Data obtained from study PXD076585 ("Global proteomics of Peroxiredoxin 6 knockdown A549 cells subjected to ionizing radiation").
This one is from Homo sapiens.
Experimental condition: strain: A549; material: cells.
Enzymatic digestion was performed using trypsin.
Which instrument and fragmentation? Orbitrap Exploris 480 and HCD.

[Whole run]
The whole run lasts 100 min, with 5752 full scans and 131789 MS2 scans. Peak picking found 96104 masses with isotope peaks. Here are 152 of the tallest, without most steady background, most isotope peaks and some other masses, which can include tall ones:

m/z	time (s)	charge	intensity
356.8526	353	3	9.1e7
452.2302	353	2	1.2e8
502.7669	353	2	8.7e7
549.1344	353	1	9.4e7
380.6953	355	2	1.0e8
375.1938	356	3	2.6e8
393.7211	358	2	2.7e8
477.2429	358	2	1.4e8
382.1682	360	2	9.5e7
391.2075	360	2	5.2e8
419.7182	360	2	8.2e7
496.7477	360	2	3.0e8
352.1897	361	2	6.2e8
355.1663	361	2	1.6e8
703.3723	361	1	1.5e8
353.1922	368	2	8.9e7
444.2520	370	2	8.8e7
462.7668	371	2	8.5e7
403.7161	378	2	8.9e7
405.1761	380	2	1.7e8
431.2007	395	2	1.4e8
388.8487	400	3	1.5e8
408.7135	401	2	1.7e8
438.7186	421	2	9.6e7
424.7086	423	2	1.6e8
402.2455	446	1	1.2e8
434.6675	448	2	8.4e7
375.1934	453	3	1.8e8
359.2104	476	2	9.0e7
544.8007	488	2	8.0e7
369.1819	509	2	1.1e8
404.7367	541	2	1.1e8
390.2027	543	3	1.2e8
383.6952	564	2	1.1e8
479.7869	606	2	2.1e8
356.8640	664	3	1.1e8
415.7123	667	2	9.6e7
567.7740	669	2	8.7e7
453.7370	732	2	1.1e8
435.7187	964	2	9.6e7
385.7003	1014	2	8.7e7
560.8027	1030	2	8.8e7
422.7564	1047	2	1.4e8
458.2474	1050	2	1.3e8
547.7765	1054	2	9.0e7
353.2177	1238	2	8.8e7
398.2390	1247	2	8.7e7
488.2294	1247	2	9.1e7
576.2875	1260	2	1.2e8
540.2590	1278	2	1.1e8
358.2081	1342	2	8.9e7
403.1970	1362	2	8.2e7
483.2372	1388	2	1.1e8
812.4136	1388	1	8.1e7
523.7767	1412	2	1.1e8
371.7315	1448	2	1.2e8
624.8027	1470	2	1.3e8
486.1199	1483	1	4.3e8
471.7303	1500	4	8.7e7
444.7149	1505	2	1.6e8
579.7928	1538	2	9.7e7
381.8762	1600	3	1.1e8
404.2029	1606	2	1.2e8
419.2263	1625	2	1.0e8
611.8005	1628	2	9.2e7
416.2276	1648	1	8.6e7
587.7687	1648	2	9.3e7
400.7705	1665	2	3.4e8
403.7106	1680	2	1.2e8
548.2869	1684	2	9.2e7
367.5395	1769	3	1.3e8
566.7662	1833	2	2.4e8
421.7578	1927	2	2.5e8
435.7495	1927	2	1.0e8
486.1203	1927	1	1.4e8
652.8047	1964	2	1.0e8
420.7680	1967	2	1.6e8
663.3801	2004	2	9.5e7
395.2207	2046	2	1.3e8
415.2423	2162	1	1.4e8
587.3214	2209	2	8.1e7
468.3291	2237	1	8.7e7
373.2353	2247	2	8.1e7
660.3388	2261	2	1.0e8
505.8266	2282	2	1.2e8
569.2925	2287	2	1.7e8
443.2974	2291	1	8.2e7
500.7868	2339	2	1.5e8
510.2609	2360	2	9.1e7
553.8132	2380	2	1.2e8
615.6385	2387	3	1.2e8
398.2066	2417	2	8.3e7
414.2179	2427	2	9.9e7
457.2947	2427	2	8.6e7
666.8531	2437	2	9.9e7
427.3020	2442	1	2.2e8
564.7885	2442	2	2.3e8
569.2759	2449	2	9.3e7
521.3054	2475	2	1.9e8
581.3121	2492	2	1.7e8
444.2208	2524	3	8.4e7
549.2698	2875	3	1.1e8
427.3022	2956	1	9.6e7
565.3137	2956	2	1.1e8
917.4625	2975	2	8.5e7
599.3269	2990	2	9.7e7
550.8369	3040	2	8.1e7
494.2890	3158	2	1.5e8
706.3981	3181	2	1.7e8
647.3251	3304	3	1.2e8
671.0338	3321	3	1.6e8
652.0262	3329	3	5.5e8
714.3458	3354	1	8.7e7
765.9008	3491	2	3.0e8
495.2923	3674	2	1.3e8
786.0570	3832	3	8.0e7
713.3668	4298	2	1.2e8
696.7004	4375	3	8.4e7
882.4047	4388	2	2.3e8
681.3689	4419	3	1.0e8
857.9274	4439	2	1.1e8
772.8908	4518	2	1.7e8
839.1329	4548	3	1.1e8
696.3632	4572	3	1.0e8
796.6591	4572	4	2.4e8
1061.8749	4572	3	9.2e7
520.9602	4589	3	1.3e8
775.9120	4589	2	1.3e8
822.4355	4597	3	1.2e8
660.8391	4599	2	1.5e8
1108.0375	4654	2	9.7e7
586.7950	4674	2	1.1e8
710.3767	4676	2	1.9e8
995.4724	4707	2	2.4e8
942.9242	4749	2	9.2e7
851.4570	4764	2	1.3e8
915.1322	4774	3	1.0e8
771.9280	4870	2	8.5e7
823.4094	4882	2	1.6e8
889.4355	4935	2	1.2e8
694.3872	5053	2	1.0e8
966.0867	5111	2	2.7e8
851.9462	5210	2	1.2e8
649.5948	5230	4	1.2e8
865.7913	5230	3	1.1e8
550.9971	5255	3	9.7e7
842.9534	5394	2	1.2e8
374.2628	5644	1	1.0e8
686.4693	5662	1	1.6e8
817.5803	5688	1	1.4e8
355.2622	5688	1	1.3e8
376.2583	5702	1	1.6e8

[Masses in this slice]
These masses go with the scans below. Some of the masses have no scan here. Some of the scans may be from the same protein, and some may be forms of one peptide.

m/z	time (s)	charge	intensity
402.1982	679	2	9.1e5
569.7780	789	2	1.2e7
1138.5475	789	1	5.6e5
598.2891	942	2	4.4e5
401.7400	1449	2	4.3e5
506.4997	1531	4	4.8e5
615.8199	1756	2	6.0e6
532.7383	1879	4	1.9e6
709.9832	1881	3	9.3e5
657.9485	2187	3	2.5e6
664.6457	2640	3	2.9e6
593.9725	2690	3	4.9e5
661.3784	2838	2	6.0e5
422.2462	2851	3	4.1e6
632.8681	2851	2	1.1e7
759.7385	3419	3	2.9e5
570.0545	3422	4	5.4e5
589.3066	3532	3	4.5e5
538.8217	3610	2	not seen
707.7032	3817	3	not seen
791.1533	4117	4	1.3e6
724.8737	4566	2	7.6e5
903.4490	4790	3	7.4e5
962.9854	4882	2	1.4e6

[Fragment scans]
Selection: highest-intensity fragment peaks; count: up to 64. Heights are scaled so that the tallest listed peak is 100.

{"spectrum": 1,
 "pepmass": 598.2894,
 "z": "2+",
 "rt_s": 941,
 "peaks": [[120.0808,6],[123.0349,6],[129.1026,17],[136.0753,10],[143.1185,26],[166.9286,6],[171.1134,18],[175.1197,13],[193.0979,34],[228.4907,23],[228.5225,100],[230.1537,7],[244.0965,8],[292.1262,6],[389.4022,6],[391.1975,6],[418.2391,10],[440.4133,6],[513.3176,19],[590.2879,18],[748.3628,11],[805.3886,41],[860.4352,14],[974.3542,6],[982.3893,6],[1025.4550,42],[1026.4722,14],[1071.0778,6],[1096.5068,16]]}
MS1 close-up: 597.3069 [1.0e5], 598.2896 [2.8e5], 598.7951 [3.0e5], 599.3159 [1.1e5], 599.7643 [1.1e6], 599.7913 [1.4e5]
Leading candidate: no peptide assigned

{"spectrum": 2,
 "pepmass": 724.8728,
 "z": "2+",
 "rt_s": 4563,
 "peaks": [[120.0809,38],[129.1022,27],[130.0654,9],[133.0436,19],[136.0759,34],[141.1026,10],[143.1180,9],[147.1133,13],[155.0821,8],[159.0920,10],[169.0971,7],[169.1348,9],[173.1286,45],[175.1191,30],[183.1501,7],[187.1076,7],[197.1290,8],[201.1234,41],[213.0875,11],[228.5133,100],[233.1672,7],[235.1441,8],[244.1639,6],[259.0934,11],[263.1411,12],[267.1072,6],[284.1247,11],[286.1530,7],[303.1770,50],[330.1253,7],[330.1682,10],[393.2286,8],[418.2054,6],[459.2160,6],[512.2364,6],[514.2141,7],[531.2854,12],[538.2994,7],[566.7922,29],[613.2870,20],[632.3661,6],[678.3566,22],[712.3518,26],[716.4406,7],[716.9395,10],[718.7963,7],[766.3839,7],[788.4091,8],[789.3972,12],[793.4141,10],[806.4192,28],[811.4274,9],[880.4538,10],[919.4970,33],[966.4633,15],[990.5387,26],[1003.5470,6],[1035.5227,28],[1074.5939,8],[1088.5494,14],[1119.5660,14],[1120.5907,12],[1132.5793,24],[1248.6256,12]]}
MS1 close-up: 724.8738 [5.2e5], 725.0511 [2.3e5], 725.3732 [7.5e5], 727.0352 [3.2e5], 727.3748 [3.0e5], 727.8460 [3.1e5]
Leading candidate: SLEEAIQFIN(deam)QR, probability 0.99
Source protein: Aldehyde dehydrogenase, dimeric NADP-preferring (ALDH3A1, P30838)
Fragment matches:
175.1191 → y1
303.1770 → y2
418.2054 → y3
531.2854 → y4
678.3566 → y5
806.4192 → y6
919.4970 → y7
990.5387 → y8
1119.5660 → y9
1248.6256 → y10
201.1234 → b2
330.1682 → b3
459.2160 → b4
286.1530 → y2-17
789.3972 → y6-17
512.2364 → b5-18
173.1286 → a2
120.0809 → imm(F)

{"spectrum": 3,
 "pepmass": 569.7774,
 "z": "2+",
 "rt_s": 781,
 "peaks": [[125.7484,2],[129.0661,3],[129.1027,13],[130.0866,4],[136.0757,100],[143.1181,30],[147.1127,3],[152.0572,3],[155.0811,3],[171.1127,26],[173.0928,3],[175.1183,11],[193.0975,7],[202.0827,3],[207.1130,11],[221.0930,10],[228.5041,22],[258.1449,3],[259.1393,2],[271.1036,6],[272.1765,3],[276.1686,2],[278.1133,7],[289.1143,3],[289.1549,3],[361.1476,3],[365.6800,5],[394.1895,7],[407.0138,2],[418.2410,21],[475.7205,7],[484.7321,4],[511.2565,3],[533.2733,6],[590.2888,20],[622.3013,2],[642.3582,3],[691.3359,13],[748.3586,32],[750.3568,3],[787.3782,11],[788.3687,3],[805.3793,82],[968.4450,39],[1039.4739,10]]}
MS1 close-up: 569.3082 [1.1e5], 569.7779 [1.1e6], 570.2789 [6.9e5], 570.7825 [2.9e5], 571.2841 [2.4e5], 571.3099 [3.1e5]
Leading candidate: VAYGGTGDAATR, probability 0.99
Source protein: Aldehyde dehydrogenase, dimeric NADP-preferring (ALDH3A1, P30838)
Fragment matches:
175.1183 → y1
276.1686 → y2
418.2410 → y4
533.2733 → y5
590.2888 → y6
691.3359 → y7
748.3586 → y8
805.3793 → y9
968.4450 → y10
1039.4739 → y11
171.1127 → b2
259.1393 → y2-17
365.6800 → y8-18^2+
787.3782 → y9-18
394.1895 → y9-18^2+
475.7205 → y10-18^2+
143.1181 → a2
155.0811 → int AT-18
173.0928 → int AT
193.0975 → int YG-28
221.0930 → int YG
278.1133 → int YGG
136.0757 → imm(Y)

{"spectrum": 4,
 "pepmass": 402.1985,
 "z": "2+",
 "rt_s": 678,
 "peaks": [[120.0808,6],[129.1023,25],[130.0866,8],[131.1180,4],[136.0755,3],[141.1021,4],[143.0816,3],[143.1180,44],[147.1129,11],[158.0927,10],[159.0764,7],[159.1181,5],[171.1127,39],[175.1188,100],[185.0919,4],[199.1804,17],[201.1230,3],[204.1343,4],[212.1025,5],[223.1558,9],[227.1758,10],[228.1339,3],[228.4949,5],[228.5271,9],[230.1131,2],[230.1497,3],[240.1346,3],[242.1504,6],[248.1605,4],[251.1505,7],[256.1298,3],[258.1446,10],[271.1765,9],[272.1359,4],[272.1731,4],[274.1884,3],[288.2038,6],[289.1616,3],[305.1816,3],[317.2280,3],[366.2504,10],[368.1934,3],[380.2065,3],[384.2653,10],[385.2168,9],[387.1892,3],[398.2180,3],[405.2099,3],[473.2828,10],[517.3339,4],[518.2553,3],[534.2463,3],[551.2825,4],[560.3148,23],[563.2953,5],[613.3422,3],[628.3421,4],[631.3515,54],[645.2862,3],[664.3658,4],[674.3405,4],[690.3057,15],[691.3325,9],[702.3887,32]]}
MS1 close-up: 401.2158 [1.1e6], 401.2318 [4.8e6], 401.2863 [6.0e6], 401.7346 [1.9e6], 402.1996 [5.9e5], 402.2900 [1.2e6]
Leading candidate: LGDDEVR, probability 0.60
Source protein: Caprin-1 (CAPRIN1, Q14444), if the peptide is right
Fragment matches:
175.1188 → y1
274.1884 → y2
518.2553 → y4
690.3057 → y6
171.1127 → b2
158.0927 → y1-17
385.2168 → y3-18
143.1180 → a2
258.1446 → a3

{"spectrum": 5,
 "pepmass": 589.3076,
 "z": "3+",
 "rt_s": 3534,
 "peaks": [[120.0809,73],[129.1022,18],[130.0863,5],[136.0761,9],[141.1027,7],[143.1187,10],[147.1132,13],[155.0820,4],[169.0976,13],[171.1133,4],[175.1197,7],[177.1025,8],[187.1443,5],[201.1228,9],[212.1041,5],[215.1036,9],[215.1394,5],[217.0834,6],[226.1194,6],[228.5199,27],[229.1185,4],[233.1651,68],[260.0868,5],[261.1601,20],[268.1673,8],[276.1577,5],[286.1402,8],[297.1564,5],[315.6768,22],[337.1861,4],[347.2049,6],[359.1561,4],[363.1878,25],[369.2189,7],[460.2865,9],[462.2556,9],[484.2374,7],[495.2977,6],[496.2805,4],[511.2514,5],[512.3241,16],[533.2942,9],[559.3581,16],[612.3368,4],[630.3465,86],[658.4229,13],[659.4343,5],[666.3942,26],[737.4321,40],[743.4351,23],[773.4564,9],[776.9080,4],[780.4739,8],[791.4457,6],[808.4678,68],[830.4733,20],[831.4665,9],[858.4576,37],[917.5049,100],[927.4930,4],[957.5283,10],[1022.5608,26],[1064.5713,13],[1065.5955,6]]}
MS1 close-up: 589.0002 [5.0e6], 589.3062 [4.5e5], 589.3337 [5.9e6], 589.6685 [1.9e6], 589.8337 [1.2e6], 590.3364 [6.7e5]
Leading candidate: LTDEEAQHVLEVVQR, probability 0.90
Source protein: Melanophilin (MLPH, Q9BV36)
Fragment matches:
175.1197 → y1
630.3465 → y5
315.6768 → y5^2+
743.4351 → y6
215.1394 → b2
612.3368 → y5-18
187.1443 → a2

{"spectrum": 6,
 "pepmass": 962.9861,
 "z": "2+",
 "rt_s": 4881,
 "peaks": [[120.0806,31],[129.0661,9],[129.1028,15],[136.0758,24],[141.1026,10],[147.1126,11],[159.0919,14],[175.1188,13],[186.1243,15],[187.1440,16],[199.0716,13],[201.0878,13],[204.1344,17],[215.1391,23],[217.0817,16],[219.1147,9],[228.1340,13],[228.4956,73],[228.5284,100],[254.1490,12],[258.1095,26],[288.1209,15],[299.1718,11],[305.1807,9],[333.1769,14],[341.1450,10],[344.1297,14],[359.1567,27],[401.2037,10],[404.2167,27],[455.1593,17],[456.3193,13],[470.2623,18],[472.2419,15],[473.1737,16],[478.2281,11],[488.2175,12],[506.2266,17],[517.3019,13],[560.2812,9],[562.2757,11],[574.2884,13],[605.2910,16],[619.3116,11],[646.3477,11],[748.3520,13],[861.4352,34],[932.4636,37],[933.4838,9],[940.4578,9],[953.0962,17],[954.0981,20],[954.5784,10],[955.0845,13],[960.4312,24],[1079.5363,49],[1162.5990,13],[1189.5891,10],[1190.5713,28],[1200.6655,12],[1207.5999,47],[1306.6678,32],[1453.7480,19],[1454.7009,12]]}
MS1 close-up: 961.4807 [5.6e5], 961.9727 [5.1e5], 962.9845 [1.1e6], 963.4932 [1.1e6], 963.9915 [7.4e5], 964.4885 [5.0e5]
Leading candidate: ITGEAFVQFASQELAE(cam)K, probability 0.55; ITGEAFVQFASQELAEK(cam), probability 0.15
The site of the modification is ambiguous.
Source protein: Heterogeneous nuclear ribonucleoprotein F (HNRNPF, P52597), if the peptide is right
Fragment matches for the leading candidate:
147.1126 → y1
333.1769 → y2
404.2167 → y3
517.3019 → y4
646.3477 → y5
861.4352 → y7
932.4636 → y8
1079.5363 → y9
1207.5999 → y10
1306.6678 → y11
1453.7480 → y12
215.1391 → b2
401.2037 → b4
472.2419 → b5
619.3116 → b6
129.1028 → y1-18
1189.5891 → y10-18
1190.5713 → y10-17
254.1490 → b3-18
187.1440 → a2
258.1095 → int GEA
288.1209 → int TGE
359.1567 → int TGEA
120.0806 → imm(F)

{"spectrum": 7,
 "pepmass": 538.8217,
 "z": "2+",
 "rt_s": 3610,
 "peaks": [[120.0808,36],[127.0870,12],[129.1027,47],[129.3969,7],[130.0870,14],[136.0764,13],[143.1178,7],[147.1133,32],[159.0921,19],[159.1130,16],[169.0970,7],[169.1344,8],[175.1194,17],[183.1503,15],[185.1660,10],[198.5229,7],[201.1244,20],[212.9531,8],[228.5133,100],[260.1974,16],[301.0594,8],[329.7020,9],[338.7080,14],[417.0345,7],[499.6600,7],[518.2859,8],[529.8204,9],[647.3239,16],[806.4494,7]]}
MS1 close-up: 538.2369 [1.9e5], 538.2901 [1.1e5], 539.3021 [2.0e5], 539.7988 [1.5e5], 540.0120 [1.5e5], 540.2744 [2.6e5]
Leading candidate: none found

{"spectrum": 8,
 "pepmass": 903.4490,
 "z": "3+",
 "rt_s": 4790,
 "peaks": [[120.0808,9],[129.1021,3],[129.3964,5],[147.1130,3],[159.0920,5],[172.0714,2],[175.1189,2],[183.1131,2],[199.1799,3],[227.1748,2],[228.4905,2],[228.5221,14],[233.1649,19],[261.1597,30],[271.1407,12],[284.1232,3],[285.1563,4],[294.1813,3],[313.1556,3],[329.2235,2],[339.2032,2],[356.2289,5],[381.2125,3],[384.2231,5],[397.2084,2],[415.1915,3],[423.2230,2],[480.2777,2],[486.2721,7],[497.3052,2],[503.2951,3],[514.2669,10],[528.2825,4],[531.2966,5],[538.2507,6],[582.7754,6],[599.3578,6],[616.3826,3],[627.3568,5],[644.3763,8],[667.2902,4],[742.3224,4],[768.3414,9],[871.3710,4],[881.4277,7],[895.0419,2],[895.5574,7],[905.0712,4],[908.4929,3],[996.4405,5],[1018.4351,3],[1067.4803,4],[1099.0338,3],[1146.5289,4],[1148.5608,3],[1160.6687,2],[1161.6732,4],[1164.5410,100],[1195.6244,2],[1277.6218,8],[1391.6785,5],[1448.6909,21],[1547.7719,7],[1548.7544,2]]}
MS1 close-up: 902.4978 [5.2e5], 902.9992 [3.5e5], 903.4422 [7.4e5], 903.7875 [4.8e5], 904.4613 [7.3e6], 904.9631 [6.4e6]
Leading candidate: ILWVDENN(deam)LTAHVEAGITGQELER, probability 0.15; ILWVDEN(deam)NLTAHVEAGITGQELER, probability 0.15; ILWVDENNLTAHVEAGITGQ(deam)ELER, probability 0.05
The site of the modification is ambiguous.
Source protein: Alkyldihydroxyacetonephosphate synthase, peroxisomal (AGPS, O00116), if the peptide is right
Fragment matches for the leading candidate:
175.1189 → y1
1099.0338 → y20^2+
1148.5608 → y21^2+
227.1748 → b2
627.3568 → b5
528.2825 → y4-18
199.1799 → a2
599.3578 → a5
159.0920 → imm(W)

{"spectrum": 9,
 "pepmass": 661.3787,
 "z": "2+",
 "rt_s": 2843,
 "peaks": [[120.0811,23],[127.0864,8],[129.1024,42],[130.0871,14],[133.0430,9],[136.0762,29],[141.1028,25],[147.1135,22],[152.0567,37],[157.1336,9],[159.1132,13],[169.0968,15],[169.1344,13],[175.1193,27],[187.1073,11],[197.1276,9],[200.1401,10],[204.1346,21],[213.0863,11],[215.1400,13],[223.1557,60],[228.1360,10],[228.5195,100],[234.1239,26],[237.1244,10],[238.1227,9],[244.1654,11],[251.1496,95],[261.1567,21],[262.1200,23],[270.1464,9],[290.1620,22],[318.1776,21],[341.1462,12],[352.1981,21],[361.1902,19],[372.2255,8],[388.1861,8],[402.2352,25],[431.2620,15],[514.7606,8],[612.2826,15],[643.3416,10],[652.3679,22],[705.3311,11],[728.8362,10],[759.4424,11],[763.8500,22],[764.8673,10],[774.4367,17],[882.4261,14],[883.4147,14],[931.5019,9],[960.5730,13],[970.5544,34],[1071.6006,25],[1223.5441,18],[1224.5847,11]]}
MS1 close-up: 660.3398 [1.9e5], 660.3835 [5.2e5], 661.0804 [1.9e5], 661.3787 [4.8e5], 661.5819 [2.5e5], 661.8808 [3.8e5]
Leading candidate: HLTPVTLE(cam)LGGK, probability 0.30; HLTPVTLELGGK(cam), probability 0.05
The site of the modification is ambiguous.
Source protein: Aldehyde dehydrogenase, dimeric NADP-preferring (ALDH3A1, P30838) (or a close relative), if the peptide is right
Fragment matches for the leading candidate:
147.1135 → y1
204.1346 → y2
261.1567 → y3
774.4367 → y7
970.5544 → y9
1071.6006 → y10
251.1496 → b2
352.1981 → b3
129.1024 → y1-18
130.0871 → y1-17
187.1073 → y2-17
223.1557 → a2
652.3679 → p-18^2+
228.1360 → int LGG

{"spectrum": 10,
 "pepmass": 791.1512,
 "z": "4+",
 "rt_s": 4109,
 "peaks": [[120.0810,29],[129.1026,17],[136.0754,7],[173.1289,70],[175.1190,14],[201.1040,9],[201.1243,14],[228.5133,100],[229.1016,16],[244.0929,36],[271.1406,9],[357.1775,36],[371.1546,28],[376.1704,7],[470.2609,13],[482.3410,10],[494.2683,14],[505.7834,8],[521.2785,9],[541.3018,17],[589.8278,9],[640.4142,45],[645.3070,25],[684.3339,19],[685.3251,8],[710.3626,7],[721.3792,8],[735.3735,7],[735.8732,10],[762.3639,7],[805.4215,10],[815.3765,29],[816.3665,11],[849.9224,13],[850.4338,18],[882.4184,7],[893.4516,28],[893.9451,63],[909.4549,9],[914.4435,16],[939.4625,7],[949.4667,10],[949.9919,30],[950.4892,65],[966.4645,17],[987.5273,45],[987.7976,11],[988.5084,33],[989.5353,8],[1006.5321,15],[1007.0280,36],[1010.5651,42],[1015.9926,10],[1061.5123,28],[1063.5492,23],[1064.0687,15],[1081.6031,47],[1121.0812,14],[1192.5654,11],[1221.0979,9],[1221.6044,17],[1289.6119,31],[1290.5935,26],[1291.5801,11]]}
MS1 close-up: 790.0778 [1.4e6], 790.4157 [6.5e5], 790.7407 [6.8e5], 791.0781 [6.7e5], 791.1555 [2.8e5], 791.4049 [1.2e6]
Leading candidate: SLGNVIHPDVVVN(deam)GGQDQSKEPPYGADVLR, probability 0.50
Source protein: Isoleucine--tRNA ligase, mitochondrial (IARS2, Q9NSE4), if the peptide is right
Fragment matches:
175.1190 → y1
987.5273 → y9
494.2683 → y9^2+
966.4645 → y18^2+
1015.9926 → y19^2+
1221.0979 → y23^2+
1289.6119 → y24^2+
201.1243 → b2
721.3792 → b15-18^2+
173.1289 → a2
136.0754 → imm(Y)
1221.6044 → y23^2+ iso1

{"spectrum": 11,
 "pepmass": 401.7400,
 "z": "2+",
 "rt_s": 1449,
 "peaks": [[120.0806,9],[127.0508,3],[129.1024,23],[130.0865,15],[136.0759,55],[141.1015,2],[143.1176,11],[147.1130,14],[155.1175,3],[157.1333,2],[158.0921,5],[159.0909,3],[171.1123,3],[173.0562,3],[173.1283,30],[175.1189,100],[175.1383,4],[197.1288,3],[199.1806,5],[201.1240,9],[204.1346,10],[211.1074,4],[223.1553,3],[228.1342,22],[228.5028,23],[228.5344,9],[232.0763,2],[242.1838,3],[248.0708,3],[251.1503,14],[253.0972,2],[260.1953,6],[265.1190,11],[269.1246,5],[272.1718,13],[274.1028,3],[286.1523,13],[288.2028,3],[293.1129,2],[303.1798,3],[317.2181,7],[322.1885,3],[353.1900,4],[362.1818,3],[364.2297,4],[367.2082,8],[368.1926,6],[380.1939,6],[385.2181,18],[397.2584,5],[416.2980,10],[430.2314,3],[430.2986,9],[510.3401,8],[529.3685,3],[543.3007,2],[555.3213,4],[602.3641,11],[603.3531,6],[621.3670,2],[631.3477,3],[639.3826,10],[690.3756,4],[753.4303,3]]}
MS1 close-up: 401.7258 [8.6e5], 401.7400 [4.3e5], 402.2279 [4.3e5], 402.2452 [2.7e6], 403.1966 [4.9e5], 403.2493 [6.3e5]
Leading candidate: no reliable match

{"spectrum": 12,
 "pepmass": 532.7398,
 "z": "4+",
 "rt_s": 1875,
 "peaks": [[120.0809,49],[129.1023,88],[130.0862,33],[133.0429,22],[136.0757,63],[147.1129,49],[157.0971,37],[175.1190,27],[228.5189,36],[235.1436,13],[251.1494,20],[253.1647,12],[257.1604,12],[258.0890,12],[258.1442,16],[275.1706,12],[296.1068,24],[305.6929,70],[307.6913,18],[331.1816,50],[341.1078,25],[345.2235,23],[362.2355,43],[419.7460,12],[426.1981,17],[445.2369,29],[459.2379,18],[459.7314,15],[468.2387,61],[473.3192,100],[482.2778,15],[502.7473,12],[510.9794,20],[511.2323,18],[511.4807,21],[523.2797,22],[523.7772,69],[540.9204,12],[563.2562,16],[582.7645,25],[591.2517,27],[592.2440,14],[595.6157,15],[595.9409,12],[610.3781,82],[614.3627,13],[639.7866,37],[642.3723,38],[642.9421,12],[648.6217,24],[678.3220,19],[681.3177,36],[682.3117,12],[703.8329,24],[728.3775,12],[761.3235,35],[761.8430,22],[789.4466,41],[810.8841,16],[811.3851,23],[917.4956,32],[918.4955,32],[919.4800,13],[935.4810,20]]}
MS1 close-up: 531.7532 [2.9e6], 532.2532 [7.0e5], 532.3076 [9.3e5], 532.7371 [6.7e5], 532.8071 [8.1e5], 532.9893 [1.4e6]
Leading candidate: SPC(cam)YVDKNC(cam)DLDVAC(cam)RR, probability 0.99
Source protein: Aldehyde dehydrogenase, dimeric NADP-preferring (ALDH3A1, P30838)
Fragment matches:
175.1190 → y1
331.1816 → y5^2+
445.2369 → y7^2+
502.7473 → y8^2+
582.7645 → y9^2+
639.7866 → y10^2+
703.8329 → y11^2+
810.8841 → y13^2+
540.9204 → y13^3+
648.6217 → y15^3+
510.9794 → y16^4+
157.0971 → a2
133.0429 → imm(C(cam))
136.0757 → imm(Y)
511.2323 → y16^4+ iso1
511.4807 → y16^4+ iso2
811.3851 → y13^2+ iso1

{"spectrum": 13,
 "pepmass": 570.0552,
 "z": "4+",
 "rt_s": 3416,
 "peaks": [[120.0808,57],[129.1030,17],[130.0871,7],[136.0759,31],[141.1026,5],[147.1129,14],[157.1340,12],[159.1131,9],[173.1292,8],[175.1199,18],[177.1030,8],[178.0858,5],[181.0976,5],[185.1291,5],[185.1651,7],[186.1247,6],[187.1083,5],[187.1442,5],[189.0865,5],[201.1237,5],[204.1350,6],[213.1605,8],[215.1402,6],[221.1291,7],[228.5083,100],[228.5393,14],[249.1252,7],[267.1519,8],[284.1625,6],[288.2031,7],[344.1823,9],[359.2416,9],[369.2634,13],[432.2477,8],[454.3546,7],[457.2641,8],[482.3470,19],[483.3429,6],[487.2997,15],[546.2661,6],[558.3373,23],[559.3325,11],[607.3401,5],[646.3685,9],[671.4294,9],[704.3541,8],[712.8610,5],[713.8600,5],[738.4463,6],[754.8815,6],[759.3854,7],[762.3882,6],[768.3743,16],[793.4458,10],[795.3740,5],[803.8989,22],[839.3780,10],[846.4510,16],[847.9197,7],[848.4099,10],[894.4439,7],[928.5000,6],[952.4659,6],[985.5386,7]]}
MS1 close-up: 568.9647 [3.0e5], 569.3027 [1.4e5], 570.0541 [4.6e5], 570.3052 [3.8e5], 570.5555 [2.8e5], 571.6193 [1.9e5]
Leading candidate: RIVITGDGDIDHDQALAQAIR, probability 0.99
Source protein: Band 4.1-like protein 2 (EPB41L2, O43491)
Fragment matches:
175.1199 → y1
288.2031 → y2
359.2416 → y3
487.2997 → y4
558.3373 → y5
671.4294 → y6
985.5386 → y9
847.9197 → y16^2+
369.2634 → b3
482.3470 → b4
704.3541 → b13^2+
768.3743 → b14^2+
803.8989 → b15^2+
759.3854 → b14-18^2+
795.3740 → b15-17^2+
454.3546 → a4

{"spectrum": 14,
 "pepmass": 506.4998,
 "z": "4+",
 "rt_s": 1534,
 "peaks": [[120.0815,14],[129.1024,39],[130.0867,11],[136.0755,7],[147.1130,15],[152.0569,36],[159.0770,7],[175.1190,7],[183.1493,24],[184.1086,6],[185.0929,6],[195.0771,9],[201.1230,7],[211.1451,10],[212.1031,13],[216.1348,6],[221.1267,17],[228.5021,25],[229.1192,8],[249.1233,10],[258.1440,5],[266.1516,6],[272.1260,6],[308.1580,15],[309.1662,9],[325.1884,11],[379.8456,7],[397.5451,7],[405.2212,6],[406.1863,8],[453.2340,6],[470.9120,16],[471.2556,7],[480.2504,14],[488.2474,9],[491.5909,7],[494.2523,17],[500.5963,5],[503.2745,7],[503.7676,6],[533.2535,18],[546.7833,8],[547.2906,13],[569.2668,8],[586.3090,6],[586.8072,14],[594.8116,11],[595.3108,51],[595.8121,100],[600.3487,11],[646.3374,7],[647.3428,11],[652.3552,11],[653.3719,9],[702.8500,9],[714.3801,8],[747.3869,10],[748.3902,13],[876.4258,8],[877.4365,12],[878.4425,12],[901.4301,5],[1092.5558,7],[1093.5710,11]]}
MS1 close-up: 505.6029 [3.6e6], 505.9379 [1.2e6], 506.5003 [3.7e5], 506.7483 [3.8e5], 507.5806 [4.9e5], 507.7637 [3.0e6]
Leading candidate: RELLSDTAHLNETHC(cam)AR, probability 0.90
Source protein: Melanophilin (MLPH, Q9BV36)
Fragment matches:
175.1190 → y1
406.1863 → y3
272.1260 → y4^2+
569.2668 → y9^2+
379.8456 → y9^3+
714.3801 → b6
494.2523 → b13^3+

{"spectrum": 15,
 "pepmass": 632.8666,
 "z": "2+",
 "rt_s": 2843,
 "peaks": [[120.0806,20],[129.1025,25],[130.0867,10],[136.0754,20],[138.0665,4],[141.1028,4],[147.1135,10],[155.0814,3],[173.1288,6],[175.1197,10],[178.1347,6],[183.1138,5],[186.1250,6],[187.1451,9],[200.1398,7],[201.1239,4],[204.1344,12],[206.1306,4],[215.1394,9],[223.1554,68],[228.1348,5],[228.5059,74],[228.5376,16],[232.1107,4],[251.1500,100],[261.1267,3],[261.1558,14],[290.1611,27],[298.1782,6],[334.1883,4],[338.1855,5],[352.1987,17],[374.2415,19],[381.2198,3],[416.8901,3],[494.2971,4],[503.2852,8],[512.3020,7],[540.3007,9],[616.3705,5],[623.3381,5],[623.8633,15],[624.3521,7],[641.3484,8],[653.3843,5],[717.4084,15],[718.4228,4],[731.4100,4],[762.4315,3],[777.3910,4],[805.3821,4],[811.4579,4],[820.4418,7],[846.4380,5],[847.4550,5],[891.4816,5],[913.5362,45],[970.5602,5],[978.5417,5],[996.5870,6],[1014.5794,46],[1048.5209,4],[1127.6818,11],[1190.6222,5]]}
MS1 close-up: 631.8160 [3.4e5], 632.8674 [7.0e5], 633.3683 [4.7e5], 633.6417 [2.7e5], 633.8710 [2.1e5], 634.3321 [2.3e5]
Leading candidate: HLTPVTLELGGK, probability 0.99
Source protein: Aldehyde dehydrogenase, dimeric NADP-preferring (ALDH3A1, P30838) (or a close relative)
Fragment matches:
147.1135 → y1
204.1344 → y2
261.1558 → y3
374.2415 → y4
503.2852 → y5
616.3705 → y6
717.4084 → y7
913.5362 → y9
1014.5794 → y10
1127.6818 → y11
251.1500 → b2
352.1987 → b3
891.4816 → b8
129.1025 → y1-18
130.0867 → y1-17
186.1250 → y2-18
996.5870 → y10-18
334.1883 → b3-18
223.1554 → a2
623.8633 → p-18^2+
624.3521 → p-17^2+
173.1288 → int VT-28
183.1138 → int VT-18
187.1451 → int LT-28
201.1239 → int VT
215.1394 → int LT
228.1348 → int LGG
298.1782 → int TPV
540.3007 → int PVTLE
653.3843 → int PVTLEL

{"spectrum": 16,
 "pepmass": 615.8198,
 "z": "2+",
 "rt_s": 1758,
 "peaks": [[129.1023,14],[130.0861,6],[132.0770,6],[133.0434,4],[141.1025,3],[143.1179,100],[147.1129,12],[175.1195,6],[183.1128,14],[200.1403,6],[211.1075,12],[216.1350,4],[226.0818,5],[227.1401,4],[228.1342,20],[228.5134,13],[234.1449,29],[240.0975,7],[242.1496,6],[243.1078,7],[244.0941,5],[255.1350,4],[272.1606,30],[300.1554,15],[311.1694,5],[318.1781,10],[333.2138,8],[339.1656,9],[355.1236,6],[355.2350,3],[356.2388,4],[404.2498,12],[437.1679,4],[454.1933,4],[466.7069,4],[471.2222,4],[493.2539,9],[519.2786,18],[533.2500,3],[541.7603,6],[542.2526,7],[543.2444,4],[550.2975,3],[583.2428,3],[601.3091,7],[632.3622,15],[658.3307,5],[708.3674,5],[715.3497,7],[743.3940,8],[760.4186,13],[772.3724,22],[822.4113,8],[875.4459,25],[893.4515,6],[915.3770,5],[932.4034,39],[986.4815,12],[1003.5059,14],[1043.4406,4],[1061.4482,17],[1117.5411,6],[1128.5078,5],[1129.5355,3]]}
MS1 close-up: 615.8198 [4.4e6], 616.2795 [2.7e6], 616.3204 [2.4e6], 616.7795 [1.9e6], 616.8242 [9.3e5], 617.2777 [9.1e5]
Leading candidate: LNQDQLDAVSK, probability 0.99
Source protein: Caprin-1 (CAPRIN1, Q14444)
Fragment matches:
147.1129 → y1
234.1449 → y2
333.2138 → y3
404.2498 → y4
519.2786 → y5
632.3622 → y6
760.4186 → y7
875.4459 → y8
1003.5059 → y9
1117.5411 → y10
228.1342 → b2
471.2222 → b4
129.1023 → y1-18
130.0861 → y1-17
216.1350 → y2-18
743.3940 → y7-17
986.4815 → y9-17
493.2539 → y9-18^2+
211.1075 → b2-17
339.1656 → b3-17
454.1933 → b4-17
200.1403 → a2
300.1554 → int LDA

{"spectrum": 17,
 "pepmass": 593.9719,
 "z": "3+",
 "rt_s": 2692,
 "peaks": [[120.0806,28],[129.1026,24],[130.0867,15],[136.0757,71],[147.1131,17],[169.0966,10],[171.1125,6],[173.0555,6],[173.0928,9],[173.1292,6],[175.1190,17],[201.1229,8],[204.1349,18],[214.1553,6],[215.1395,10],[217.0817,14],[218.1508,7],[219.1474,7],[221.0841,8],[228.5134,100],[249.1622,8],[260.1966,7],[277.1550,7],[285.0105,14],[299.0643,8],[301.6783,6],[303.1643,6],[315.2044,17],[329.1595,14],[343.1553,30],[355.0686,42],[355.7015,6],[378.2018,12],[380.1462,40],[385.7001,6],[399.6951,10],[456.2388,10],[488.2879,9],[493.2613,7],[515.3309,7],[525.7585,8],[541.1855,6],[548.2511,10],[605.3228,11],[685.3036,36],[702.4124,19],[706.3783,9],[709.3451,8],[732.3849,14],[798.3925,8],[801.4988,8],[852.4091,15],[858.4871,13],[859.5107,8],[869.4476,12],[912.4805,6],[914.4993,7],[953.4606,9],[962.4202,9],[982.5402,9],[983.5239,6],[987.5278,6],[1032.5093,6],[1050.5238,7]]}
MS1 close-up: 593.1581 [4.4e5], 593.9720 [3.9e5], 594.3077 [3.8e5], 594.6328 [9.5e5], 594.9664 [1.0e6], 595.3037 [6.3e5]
Leading candidate: ERFDHILYTGSTGVGK, probability 0.99
Source protein: Aldehyde dehydrogenase, dimeric NADP-preferring (ALDH3A1, P30838)
Fragment matches:
147.1131 → y1
204.1349 → y2
605.3228 → y7
303.1643 → y7^2+
706.3783 → y8
869.4476 → y9
548.2511 → b4
685.3036 → b5
343.1553 → b5^2+
798.3925 → b6
399.6951 → b6^2+
456.2388 → b7^2+
129.1026 → y1-18
130.0867 → y1-17
852.4091 → y9-17
378.2018 → int LYT
120.0806 → imm(F)
136.0757 → imm(Y)

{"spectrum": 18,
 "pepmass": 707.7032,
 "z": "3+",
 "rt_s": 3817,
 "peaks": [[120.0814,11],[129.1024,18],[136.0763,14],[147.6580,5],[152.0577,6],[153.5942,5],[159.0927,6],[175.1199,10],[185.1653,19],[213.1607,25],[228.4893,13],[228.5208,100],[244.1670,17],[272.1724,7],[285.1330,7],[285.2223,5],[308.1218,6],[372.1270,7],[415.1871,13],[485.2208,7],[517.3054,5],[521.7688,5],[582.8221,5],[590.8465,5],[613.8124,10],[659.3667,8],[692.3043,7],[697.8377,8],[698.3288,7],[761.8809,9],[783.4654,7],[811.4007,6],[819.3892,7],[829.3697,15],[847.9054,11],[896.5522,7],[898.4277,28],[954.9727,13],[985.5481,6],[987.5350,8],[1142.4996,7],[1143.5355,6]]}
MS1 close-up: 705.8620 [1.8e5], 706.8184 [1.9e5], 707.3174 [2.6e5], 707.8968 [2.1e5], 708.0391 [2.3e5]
Against scan 13, the neutral mass is about 156.10 Da lighter. Shared peaks include that scan's y1, y9 and y16^2+. Moved by the same mass: scan 13's b3 to 213.1607 (b2 here).
Leading candidate: IVITGDGDIDHDQALAQAIR, probability 0.90
Source protein: Band 4.1-like protein 2 (EPB41L2, O43491)
Fragment matches:
175.1199 → y1
985.5481 → y9
761.8809 → y14^2+
819.3892 → y15^2+
847.9054 → y16^2+
898.4277 → y17^2+
954.9727 → y18^2+
213.1607 → b2
185.1653 → a2

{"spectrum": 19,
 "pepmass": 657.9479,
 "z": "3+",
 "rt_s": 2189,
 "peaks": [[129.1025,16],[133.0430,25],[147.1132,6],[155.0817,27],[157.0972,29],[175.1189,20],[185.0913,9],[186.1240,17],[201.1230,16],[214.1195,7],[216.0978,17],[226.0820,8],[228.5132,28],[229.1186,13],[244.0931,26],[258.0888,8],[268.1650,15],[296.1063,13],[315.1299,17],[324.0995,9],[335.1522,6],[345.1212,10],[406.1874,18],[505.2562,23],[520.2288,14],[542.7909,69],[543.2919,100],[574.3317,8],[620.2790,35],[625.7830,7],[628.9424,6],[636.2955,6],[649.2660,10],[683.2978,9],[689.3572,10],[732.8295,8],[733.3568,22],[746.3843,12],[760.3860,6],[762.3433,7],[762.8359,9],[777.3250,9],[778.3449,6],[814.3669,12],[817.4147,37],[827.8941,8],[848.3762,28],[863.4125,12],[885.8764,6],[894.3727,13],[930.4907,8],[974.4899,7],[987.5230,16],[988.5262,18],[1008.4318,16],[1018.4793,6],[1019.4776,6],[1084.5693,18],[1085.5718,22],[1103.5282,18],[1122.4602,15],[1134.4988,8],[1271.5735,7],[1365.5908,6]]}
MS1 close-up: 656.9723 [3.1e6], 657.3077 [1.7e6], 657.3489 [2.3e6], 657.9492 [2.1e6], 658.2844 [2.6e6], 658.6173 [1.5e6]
Against scan 12, this peptide measures about 156.11 Da lighter. Recurring here: scan 12's y1. Moved by the same mass, divided by the ion's charge: that scan's y11^2+ to 625.7830 (y10^2+ here), y13^2+ to 732.8295 (y12^2+ here).
Leading candidate: SPC(cam)YVDKNC(cam)DLDVAC(cam)R, probability 0.99
Source protein: Aldehyde dehydrogenase, dimeric NADP-preferring (ALDH3A1, P30838)
Fragment matches:
175.1189 → y1
335.1522 → y2
406.1874 → y3
505.2562 → y4
620.2790 → y5
733.3568 → y6
848.3762 → y7
1008.4318 → y8
1122.4602 → y9
625.7830 → y10^2+
1365.5908 → y11
683.2978 → y11^2+
732.8295 → y12^2+
814.3669 → y13^2+
894.3727 → y14^2+
628.9424 → y15^3+
185.0913 → b2
345.1212 → b3
885.8764 → y14-17^2+
157.0972 → a2
133.0430 → imm(C(cam))
Further peaks fit a co-eluting peptide: NEAIQAAHDAVAQEGQC(cam)R [z=3] - b2 244.0931, b3 315.1299, y4 520.2288, y5 649.2660, y6 777.3250

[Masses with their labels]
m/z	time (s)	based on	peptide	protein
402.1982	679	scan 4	LGDDEVR (uncertain)	CAPRIN1, if the peptide is right
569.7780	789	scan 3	VAYGGTGDAATR	ALDH3A1
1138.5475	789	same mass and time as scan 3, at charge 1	VAYGGTGDAATR	ALDH3A1
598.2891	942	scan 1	unlabelled	-
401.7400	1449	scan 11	unlabelled	-
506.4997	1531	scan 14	RELLSDTAHLNETHC(cam)AR	MLPH
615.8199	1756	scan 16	LNQDQLDAVSK	CAPRIN1
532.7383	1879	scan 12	SPC(cam)YVDKNC(cam)DLDVAC(cam)RR	ALDH3A1
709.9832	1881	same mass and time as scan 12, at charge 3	SPC(cam)YVDKNC(cam)DLDVAC(cam)RR	ALDH3A1
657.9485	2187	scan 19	SPC(cam)YVDKNC(cam)DLDVAC(cam)R	ALDH3A1
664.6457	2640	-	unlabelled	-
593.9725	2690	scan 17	ERFDHILYTGSTGVGK	ALDH3A1
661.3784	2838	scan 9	HLTPVTLE(cam)LGGK (only a guess)	ALDH3A1 (or a close relative), if the peptide is right
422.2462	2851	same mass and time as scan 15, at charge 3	HLTPVTLELGGK	ALDH3A1 (or a close relative)
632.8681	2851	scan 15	HLTPVTLELGGK	ALDH3A1 (or a close relative)
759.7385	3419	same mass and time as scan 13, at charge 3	RIVITGDGDIDHDQALAQAIR	EPB41L2
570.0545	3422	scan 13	RIVITGDGDIDHDQALAQAIR	EPB41L2
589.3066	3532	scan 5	LTDEEAQHVLEVVQR	MLPH
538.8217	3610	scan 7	unlabelled	-
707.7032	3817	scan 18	IVITGDGDIDHDQALAQAIR	EPB41L2
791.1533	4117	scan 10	SLGNVIHPDVVVN(deam)GGQDQSKEPPYGADVLR (uncertain)	IARS2, if the peptide is right
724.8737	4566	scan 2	SLEEAIQFIN(deam)QR	ALDH3A1
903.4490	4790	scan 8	ILWVDENN(deam)LTAHVEAGITGQELER (only a guess)	AGPS, if the peptide is right
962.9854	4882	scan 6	ITGEAFVQFASQELAE(cam)K (uncertain)	HNRNPF, if the peptide is right

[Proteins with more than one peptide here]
- Scans 2, 3, 12, 15, 17 and 19: 6 peptides of Aldehyde dehydrogenase, dimeric NADP-preferring (ALDH3A1, P30838). These scans cover residues 179-194, 203-231, 303-314 and 347-358 of its 453 residues. 1 of the peptides could also come from a close relative. Scan 9 may belong here too.
- Scans 5 and 14: 2 peptides of Melanophilin (MLPH, Q9BV36). These scans cover residues 10-24 and 50-66 of its 600 residues.
- Scans 13 and 18: 2 peptides of Band 4.1-like protein 2 (EPB41L2, O43491). These scans cover residues 957-977 of its 1005 residues.